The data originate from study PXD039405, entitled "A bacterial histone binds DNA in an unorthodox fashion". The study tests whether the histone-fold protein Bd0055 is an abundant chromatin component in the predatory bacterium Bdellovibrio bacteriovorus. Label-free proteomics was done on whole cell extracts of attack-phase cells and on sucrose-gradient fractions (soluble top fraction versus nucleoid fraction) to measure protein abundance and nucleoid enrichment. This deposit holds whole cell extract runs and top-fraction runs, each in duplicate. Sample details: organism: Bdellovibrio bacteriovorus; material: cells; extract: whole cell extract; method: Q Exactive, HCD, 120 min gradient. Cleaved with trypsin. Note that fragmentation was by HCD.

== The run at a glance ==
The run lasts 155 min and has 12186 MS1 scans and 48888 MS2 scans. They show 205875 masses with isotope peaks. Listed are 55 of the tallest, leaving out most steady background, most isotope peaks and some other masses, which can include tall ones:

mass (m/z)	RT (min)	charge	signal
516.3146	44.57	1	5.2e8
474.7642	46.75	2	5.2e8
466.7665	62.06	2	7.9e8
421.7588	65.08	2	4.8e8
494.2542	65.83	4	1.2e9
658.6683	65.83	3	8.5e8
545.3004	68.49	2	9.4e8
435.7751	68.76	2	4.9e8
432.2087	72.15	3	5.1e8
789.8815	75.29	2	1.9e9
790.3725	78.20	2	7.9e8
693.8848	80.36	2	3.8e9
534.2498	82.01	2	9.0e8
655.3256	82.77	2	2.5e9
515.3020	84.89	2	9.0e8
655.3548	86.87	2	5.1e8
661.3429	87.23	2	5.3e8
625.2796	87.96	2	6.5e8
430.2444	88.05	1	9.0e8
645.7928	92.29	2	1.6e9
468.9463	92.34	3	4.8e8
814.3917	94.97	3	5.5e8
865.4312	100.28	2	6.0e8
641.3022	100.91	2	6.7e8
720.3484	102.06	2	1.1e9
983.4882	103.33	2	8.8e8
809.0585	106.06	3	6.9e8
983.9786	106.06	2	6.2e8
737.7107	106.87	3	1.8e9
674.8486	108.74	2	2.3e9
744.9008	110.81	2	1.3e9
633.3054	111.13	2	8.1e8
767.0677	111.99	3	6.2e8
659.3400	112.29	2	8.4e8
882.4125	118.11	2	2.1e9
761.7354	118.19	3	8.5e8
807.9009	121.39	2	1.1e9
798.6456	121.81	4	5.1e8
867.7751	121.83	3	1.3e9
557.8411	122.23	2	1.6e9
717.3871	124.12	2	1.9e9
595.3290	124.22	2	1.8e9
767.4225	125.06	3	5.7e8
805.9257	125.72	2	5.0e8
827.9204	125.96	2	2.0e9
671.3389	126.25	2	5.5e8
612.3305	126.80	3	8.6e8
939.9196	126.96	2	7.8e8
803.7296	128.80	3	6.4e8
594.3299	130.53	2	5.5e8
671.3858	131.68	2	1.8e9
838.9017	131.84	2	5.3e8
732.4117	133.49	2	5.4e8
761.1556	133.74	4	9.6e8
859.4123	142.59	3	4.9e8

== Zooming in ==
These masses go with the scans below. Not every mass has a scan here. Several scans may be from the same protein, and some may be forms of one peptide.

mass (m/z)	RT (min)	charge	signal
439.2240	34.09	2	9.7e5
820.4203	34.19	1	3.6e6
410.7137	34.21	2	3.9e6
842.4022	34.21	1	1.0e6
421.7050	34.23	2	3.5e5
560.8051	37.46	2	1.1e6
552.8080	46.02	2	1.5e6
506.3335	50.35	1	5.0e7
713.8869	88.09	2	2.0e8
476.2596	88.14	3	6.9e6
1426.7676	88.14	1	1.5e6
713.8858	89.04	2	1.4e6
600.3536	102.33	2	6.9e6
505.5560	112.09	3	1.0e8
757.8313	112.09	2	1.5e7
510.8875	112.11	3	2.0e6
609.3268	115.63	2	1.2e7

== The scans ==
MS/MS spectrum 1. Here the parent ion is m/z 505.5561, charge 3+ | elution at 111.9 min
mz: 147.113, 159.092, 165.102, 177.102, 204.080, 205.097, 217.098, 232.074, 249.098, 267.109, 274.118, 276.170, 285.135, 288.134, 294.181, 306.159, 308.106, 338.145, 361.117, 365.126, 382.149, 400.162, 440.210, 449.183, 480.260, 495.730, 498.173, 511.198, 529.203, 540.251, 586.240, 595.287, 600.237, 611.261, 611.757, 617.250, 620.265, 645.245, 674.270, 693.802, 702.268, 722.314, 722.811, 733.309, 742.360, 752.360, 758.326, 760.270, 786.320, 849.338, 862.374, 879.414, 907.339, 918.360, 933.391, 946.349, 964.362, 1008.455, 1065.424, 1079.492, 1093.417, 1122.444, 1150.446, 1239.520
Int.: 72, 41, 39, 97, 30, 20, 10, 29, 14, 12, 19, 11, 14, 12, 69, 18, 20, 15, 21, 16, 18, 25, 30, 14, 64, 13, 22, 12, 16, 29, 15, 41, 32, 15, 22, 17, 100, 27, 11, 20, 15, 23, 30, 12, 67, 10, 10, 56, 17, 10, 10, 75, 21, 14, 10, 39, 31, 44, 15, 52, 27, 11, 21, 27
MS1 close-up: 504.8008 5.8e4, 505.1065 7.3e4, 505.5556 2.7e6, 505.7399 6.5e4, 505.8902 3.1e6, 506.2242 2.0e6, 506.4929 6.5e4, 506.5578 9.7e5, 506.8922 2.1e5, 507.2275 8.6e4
Ranking: {"AGFC(+57.02)AEHFDWFK": "99%"}
Source protein: Uncharacterized protein (Bd1970, Q6MLN7)
Annotated peaks: 147.11 is y1, 159.09 is imm. W, 177.10 is internal GF-CO, 204.08 is internal C(+57.02)A-CO, 205.10 is internal GF, 232.07 is internal C(+57.02)A, 249.10 is internal EH-H2O, 267.11 is internal EH, 276.17 is y2-H2O, 285.14 is internal HF, 294.18 is y2, 308.11 is internal FC(+57.02), 338.15 is internal AEH, 361.12 is internal C(+57.02)AE, 365.13 is internal GFC(+57.02), 400.16 is internal HFD, 440.21 is y6(2+), 449.18 is internal FDW, 480.26 is y3, 495.73 is y7-H2O(2+), 498.17 is internal C(+57.02)AEH, 529.20 is internal EHFD, 540.25 is y8(2+), 586.24 is internal HFDW, 595.29 is y4, 611.26 is y9-H2O(2+), 611.76 is y9-NH3(2+), 620.27 is y9(2+), 693.80 is y10(2+), 722.31 is y11(2+), 722.81 is y11(2+) 13C, 742.36 is y5, 879.41 is y6, 1008.46 is y7, 1079.49 is y8, 1239.52 is y9

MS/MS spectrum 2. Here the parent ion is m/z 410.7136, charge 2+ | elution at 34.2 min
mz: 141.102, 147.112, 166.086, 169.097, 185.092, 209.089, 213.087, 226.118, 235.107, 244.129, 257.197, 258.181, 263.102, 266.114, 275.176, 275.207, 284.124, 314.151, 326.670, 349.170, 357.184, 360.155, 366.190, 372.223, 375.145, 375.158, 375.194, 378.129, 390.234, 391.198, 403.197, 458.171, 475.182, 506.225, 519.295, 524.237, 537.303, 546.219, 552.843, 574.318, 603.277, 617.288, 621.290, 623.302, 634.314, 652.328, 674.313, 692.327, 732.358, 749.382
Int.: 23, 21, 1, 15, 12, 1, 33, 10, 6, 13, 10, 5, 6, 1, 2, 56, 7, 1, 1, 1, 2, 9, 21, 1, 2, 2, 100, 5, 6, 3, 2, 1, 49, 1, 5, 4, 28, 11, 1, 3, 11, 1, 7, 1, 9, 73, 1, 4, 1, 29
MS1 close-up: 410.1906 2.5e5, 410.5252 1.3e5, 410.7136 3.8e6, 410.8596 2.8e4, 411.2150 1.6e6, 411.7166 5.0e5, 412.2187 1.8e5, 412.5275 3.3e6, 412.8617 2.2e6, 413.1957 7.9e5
Ranking: {"APDFDKK": "99%"}
Source protein: Uncharacterized protein (Bd1970, Q6MLN7)
Annotated peaks: 141.10 is a2, 147.11 is y1, 169.10 is b2, 185.09 is internal PD-CO, 213.09 is internal PD, 235.11 is internal DF-CO, 244.13 is internal DK, 257.20 is y2-H2O, 258.18 is y2-NH3, 263.10 is internal DF, 266.11 is b3-H2O, 275.21 is y2, 284.12 is b3, 326.67 is y5(2+), 360.16 is internal PDF, 366.19 is y6-H2O(2+), 372.22 is y3-H2O, 375.19 is y6(2+), 378.13 is internal DFD, 390.23 is y3, 391.20 is internal FDK, 475.18 is internal PDFD, 506.23 is internal DFDK, 519.30 is y4-H2O, 537.30 is y4, 546.22 is b5, 603.28 is internal PDFDK, 634.31 is y5-H2O, 652.33 is y5, 674.31 is b6, 732.36 is y6-NH3, 749.38 is y6

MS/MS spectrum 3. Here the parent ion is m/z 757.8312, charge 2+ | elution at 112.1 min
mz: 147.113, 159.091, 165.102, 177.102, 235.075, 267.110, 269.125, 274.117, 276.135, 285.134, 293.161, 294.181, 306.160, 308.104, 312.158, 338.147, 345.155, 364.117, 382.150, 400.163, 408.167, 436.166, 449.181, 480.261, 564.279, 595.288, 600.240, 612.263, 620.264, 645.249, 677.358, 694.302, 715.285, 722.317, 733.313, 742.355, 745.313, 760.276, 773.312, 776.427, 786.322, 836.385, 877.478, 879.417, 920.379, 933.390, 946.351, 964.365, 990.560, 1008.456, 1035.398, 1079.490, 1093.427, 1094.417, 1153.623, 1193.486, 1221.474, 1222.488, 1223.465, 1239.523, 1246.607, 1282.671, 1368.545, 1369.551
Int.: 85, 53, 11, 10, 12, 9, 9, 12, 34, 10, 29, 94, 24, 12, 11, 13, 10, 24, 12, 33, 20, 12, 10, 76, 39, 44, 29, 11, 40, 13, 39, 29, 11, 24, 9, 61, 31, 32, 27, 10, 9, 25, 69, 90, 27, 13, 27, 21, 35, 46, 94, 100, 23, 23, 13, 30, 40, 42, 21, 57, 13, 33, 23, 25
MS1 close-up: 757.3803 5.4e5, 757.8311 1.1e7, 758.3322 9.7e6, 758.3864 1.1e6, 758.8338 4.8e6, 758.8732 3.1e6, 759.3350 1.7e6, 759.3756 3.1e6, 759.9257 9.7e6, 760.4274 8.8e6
The same neutral mass as scan 1, at another charge and at about the same time. The peaks in common include scan 1's y4, y5, y6, y7, y8, y9, y9(2+) and y11(2+).
Ranking: {"AGFC(+57.02)AEHFDWFK": "99%"}
Source protein: Uncharacterized protein (Bd1970, Q6MLN7)
Annotated peaks: 147.11 is y1, 159.09 is imm. W, 267.11 is internal EH, 276.14 is b3, 285.13 is internal HF, 294.18 is y2, 308.10 is internal FC(+57.02), 338.15 is internal AEH, 400.16 is internal HFD, 408.17 is a4, 436.17 is b4, 449.18 is internal FDW, 480.26 is y3, 595.29 is y4, 620.26 is y9(2+), 722.32 is y11(2+), 742.36 is y5, 745.31 is a7, 773.31 is b7, 879.42 is y6, 920.38 is b8, 1008.46 is y7, 1035.40 is b9, 1079.49 is y8, 1193.49 is a10, 1221.47 is b10, 1222.49 is y9-NH3, 1239.52 is y9, 1368.55 is b11, 1369.55 is y10-NH3

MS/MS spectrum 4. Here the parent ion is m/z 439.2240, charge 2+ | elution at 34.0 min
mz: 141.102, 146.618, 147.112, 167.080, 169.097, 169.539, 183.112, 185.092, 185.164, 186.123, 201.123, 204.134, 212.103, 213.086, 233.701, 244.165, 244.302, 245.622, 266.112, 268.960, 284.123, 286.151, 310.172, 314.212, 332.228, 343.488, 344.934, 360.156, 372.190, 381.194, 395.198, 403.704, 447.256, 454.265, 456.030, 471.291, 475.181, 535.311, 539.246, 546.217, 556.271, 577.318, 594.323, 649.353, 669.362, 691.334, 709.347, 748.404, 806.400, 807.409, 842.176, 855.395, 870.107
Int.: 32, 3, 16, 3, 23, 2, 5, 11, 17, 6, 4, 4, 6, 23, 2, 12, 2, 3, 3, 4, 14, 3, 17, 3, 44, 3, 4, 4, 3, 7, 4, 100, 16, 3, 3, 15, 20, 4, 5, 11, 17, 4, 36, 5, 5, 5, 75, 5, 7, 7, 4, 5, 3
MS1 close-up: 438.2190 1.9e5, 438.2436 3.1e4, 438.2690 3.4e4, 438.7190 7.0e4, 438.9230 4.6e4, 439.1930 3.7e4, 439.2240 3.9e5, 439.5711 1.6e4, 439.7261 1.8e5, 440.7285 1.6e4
Relative to scan 2, the neutral mass is about 57.02 Da heavier. Recurring here: scan 2's b2, b3, b5 and y1. Shifted by that mass: that scan's y2 to 332.23, y3 to 447.26, y4 to 594.32, y5 to 709.35, y6 to 806.40.
Ranking: {"APDFDK(+57.02)K": "55%", "APDFDKK(+57.02)": "20%", "something unlisted": "25%"}
Source protein: Uncharacterized protein (Bd1970, Q6MLN7), if the peptide is right
Annotated peaks, assuming the first: 141.10 is a2, 147.11 is y1, 169.10 is b2, 185.09 is internal PD-CO, 213.09 is internal PD, 266.11 is b3-H2O, 284.12 is b3, 332.23 is y2, 360.16 is internal PDF, 403.70 is y6(2+), 447.26 is y3, 475.18 is internal PDFD, 546.22 is b5, 594.32 is y4, 691.33 is y5-H2O, 709.35 is y5, 806.40 is y6, 807.41 is y6 13C

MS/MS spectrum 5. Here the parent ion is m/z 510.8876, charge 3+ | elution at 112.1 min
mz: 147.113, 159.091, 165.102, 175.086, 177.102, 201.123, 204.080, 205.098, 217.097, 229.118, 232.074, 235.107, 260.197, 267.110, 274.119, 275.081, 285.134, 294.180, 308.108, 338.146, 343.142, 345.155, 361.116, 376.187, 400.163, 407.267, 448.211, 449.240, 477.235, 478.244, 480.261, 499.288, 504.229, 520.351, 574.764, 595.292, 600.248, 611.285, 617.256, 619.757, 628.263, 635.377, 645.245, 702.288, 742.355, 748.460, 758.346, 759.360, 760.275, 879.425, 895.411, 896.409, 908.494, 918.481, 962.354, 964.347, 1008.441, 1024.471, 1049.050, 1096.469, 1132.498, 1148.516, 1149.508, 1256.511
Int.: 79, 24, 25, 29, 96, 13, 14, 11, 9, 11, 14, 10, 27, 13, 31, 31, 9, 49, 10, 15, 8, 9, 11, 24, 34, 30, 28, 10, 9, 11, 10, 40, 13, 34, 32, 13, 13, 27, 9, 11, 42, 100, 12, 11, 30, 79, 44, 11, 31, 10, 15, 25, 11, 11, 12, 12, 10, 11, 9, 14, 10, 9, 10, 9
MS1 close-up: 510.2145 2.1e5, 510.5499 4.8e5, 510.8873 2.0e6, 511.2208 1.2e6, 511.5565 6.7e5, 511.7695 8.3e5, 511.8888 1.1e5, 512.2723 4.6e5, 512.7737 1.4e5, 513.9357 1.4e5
Ranking: {"AGFC(+57.02)AEHFDW(+15.99)FK": "45%", "AGFC(+57.02)AEH(+15.99)FDWFK": "15%", "something unlisted": "40%"}
Source protein: Uncharacterized protein (Bd1970, Q6MLN7), if the peptide is right
Annotated peaks, assuming the first: 147.11 is y1, 159.09 is imm. W, 294.18 is y2, 338.15 is internal AEH, 361.12 is internal C(+57.02)AE, 400.16 is internal HFD, 448.21 is y6(2+), 478.24 is y3-H2O, 611.29 is y4, 619.76 is y9-NH3(2+), 628.26 is y9(2+), 758.35 is y5, 895.41 is y6, 1024.47 is y7

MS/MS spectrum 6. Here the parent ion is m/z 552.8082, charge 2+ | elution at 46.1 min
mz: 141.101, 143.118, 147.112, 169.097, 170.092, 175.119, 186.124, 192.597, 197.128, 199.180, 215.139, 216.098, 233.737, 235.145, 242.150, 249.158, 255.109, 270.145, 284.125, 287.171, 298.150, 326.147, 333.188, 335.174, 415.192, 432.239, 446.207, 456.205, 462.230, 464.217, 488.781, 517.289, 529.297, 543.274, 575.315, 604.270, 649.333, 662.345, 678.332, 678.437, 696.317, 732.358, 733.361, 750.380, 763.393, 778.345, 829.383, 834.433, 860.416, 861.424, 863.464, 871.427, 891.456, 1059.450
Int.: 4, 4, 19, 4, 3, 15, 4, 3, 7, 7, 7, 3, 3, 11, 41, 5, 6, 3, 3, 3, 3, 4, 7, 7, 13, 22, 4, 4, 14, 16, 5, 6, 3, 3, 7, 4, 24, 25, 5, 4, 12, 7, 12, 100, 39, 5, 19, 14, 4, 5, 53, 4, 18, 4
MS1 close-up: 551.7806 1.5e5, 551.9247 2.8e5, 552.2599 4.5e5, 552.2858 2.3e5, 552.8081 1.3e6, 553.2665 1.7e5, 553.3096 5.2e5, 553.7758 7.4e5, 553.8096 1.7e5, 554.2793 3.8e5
Ranking: {"AGLITK(+57.02)EGMK": "75%", "something unlisted": "25%"}
Source protein: Uncharacterized protein (Bd1970, Q6MLN7), if the peptide is right
Annotated peaks: 147.11 is y1, 197.13 is internal IT-H2O, 215.14 is internal IT, 242.15 is b3, 287.17 is internal TK(+57.02), 335.17 is y3, 432.24 is y7(2+), 446.21 is y4-H2O, 464.22 is y4, 488.78 is y8(2+), 517.29 is y9(2+), 529.30 is internal ITK(+57.02)E, 649.33 is y5, 733.36 is y6-NH3, 750.38 is y6, 863.46 is y7

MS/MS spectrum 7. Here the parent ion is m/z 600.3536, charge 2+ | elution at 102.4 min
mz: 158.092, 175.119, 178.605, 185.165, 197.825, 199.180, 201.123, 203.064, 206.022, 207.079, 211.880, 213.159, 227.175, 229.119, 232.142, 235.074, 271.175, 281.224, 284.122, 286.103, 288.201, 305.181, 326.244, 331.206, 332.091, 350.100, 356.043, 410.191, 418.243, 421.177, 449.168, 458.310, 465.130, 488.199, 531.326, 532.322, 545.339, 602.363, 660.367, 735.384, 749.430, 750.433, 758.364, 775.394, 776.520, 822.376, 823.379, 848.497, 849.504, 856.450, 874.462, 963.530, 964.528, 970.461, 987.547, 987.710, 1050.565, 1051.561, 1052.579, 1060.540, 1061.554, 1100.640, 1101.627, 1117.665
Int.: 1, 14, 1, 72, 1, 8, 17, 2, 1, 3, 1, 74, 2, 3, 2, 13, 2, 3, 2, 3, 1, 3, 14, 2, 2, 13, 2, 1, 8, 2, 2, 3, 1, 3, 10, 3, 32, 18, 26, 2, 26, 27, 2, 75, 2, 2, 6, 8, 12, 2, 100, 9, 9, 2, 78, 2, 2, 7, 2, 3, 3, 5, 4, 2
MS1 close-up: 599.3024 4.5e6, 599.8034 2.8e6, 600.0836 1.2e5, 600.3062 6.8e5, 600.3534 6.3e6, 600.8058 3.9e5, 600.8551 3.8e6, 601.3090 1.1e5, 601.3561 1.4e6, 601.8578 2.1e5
Ranking: {"VLIVDDSAVIR": "99%"}
Source protein: Protein-glutamate methylesterase/protein-glutamine glutaminase (cheB, P62635)
Annotated peaks: 158.09 is y1-NH3, 175.12 is y1, 185.17 is a2, 199.18 is internal LI-CO, 203.06 is internal DS, 213.16 is b2, 227.18 is internal LI, 271.18 is y2-NH3, 288.20 is y2, 326.24 is b3, 458.31 is y4, 545.34 is y5, 660.37 is y6, 758.36 is y7-NH3, 775.39 is y7, 856.45 is y8-H2O, 874.46 is y8, 987.55 is y9, 1100.64 is y10
Apparently also in the isolation window: M(+15.99)SDVFALSVGR/2 at m/z 599.30, with 232.14 is y2, 235.07 is b2, 331.21 is y3, 350.10 is b3, 418.24 is y4, 449.17 is b4, 531.33 is y5, 602.36 is y6, 749.43 is y7, 848.50 is y8, 963.53 is y9, 1050.57 is y10

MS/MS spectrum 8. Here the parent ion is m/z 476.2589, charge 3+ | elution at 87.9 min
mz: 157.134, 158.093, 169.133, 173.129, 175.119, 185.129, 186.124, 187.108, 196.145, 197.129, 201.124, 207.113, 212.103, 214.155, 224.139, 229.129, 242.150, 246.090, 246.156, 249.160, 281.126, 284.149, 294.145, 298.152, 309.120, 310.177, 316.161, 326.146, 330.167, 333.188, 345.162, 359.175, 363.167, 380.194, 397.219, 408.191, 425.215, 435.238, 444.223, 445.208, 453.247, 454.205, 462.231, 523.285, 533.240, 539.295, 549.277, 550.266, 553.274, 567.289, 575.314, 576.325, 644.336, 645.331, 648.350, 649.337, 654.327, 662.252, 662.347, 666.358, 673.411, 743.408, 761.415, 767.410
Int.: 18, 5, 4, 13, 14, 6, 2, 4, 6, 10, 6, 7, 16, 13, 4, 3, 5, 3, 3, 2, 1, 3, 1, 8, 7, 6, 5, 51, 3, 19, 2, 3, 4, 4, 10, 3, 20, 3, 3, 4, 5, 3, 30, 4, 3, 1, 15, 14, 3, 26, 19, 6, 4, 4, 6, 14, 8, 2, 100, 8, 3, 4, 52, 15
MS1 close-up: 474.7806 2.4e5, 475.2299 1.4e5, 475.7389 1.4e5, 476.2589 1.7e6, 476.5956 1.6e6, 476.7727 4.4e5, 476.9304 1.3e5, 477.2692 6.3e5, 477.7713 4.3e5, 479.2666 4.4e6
Ranking: {"QIPNNVVSLESAR": "99%"}
Source protein: Uncharacterized protein (Bd1970, Q6MLN7)
Annotated peaks: 158.09 is y1-NH3, 173.13 is internal SL-CO, 175.12 is y1, 187.11 is internal VS, 201.12 is internal SL, 212.10 is internal PN, 214.16 is a2, 224.14 is b2-H2O, 229.13 is y2-NH3, 242.15 is b2, 246.16 is y2, 316.16 is y3-NH3, 326.15 is internal PNN, 330.17 is internal SLE, 333.19 is y3, 425.22 is internal PNNV, 435.24 is b4-H2O, 444.22 is y4-H2O, 445.21 is y4-NH3, 453.25 is b4, 462.23 is y4, 539.30 is a5, 549.28 is b5-H2O, 550.27 is b5-NH3, 567.29 is b5, 575.31 is y5, 644.34 is y6-H2O, 648.35 is b6-H2O, 662.35 is y6, 666.36 is b6, 743.41 is y7-H2O, 761.42 is y7

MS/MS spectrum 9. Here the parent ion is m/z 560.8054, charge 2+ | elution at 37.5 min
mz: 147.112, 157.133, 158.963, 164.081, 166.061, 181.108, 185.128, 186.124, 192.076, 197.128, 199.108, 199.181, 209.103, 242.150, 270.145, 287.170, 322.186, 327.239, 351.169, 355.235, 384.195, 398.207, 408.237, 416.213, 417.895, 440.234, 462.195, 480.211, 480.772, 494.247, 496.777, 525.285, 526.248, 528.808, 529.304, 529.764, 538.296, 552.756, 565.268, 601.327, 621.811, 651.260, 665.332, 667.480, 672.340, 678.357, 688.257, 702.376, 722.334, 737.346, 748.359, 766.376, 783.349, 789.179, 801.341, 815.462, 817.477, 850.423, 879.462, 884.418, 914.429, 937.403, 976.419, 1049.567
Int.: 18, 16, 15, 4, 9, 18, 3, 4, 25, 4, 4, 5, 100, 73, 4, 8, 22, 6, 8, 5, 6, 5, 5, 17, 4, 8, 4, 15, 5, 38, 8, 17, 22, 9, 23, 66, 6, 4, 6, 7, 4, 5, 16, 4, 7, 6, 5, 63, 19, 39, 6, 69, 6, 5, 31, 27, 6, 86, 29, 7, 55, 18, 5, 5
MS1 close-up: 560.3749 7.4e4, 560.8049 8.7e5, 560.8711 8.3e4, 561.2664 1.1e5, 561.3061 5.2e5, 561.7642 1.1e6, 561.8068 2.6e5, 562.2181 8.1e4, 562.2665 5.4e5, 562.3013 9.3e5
Ranking: {"AGLITK(+57.02)EGM(+15.99)K": "75%", "something unlisted": "25%"}
Source protein: Uncharacterized protein (Bd1970, Q6MLN7), if the peptide is right
Annotated peaks: 147.11 is y1, 242.15 is b3, 287.17 is y3-CH4SO, 327.24 is a4, 351.17 is y3, 355.24 is b4, 408.24 is y7-CH4SO(2+), 416.21 is y4-CH4SO, 440.23 is y7(2+), 480.21 is y4, 496.78 is y8(2+), 525.29 is y9(2+), 528.81 is p-CH4SO(2+), 601.33 is y5-CH4SO, 665.33 is y5, 702.38 is y6-CH4SO, 748.36 is y6-H2O, 766.38 is y6, 815.46 is y7-CH4SO, 879.46 is y7, 1049.57 is y9

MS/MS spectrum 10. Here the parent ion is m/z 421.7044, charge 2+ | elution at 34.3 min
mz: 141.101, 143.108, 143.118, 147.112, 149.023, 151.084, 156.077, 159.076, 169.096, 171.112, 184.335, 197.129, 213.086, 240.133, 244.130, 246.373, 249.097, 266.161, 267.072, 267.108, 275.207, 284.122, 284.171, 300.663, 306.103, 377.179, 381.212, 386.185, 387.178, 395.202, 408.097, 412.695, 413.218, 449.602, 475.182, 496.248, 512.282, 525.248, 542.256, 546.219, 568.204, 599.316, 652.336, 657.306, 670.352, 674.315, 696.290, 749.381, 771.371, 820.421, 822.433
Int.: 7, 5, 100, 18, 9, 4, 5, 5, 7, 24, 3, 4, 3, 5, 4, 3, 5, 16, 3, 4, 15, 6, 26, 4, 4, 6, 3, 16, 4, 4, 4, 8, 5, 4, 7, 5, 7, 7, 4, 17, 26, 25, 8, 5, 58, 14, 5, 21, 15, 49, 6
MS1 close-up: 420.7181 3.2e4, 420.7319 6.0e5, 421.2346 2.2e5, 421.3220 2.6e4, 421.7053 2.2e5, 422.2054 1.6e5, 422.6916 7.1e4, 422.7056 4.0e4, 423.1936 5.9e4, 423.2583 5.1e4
Against scan 2, the neutral mass is about 21.98 Da heavier. The peaks in common include scan 2's b2, b3, y1 and y2. Shifted by that mass, divided by the ion's charge: that scan's b5 to 568.20, b6 to 696.29, y5 to 674.32, y6 to 771.37, y6(2+) to 386.19.
Ranking: {"APDFDKK + a sodium ion in place of a proton (+21.982 Da) (site open)": "90%"}
Source protein: Uncharacterized protein (Bd1970, Q6MLN7)
Annotated peaks: 141.10 is a2, 147.11 is y1, 151.08 is b2-H2O, 169.10 is b2, 275.21 is y2, 284.12 is b3, 377.18 is y6-H2O(2+), 386.19 is y6(2+), 412.70 is p-H2O(2+), 542.26 is y4-NH3, 568.20 is b5, 674.32 is y5, 696.29 is b6, 771.37 is y6

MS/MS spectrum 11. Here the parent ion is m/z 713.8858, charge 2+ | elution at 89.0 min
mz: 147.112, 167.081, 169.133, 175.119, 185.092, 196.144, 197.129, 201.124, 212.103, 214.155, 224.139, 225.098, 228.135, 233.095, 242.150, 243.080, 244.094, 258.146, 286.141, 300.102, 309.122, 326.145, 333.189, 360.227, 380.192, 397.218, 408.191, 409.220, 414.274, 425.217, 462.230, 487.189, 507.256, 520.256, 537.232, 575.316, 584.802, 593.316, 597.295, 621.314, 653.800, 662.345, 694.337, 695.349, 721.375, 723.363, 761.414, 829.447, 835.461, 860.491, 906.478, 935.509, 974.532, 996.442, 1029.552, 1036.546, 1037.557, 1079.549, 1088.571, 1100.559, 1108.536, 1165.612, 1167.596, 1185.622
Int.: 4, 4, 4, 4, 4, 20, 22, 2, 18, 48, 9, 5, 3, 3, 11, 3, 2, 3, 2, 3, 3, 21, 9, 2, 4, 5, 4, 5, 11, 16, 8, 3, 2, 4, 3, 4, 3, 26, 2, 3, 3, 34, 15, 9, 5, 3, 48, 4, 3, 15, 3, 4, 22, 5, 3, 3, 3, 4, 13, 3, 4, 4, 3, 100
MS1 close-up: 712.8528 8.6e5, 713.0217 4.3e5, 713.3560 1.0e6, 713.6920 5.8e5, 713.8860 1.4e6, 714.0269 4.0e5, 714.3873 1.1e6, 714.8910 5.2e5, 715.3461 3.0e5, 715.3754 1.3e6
Same neutral mass as scan 8, in a different charge state. The peaks in common include scan 8's b2, y1, y3, y4, y5, y6 and y7.
Ranking: {"QIPNNVVSLESAR": "99%"}
Source protein: Uncharacterized protein (Bd1970, Q6MLN7)
Annotated peaks: 175.12 is y1, 201.12 is internal SL, 212.10 is internal PN, 214.16 is a2, 224.14 is b2-H2O, 242.15 is b2, 326.15 is internal PNN, 333.19 is y3, 425.22 is internal PNNV, 462.23 is y4, 575.32 is y5, 584.80 is y11-NH3(2+), 593.32 is y11(2+), 662.35 is y6, 761.41 is y7, 860.49 is y8, 974.53 is y9, 1088.57 is y10, 1185.62 is y11

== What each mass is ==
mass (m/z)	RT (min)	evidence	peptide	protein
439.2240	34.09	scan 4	APDFDK(+57.02)K (uncertain)	Uncharacterized protein (Q6MLN7), if the peptide is right
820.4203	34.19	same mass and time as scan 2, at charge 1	APDFDKK	Uncharacterized protein (Q6MLN7)
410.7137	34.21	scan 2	APDFDKK	Uncharacterized protein (Q6MLN7)
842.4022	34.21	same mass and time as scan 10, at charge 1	APDFDKK plus a sodium ion in place of a proton (+21.982 Da), site not determined	Uncharacterized protein (Q6MLN7)
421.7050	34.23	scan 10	APDFDKK and a sodium ion in place of a proton (+21.982 Da), position not fixed by the fragments	Uncharacterized protein (Q6MLN7)
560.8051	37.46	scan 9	AGLITK(+57.02)EGM(+15.99)K (uncertain)	Uncharacterized protein (Q6MLN7), if the peptide is right
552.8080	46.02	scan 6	AGLITK(+57.02)EGMK (uncertain)	Uncharacterized protein (Q6MLN7), if the peptide is right
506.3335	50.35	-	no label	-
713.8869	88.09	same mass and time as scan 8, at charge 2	QIPNNVVSLESAR	Uncharacterized protein (Q6MLN7)
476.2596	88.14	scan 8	QIPNNVVSLESAR	Uncharacterized protein (Q6MLN7)
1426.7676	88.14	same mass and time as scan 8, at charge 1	QIPNNVVSLESAR	Uncharacterized protein (Q6MLN7)
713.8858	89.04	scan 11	QIPNNVVSLESAR	Uncharacterized protein (Q6MLN7)
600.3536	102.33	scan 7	VLIVDDSAVIR	cheB
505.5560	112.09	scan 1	AGFC(+57.02)AEHFDWFK	Uncharacterized protein (Q6MLN7)
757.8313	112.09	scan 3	AGFC(+57.02)AEHFDWFK	Uncharacterized protein (Q6MLN7)
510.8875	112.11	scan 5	AGFC(+57.02)AEHFDW(+15.99)FK (only a guess)	Uncharacterized protein (Q6MLN7), if the peptide is right
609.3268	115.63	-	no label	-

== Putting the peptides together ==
- Scans 1, 2, 3, 8, 10 and 11: 3 peptides of Uncharacterized protein (Bd1970, Q6MLN7). These scans cover residues 41-53, 66-77 and 88-94 of its 105 residues. Scans 4, 5, 6 and 9 may belong here too.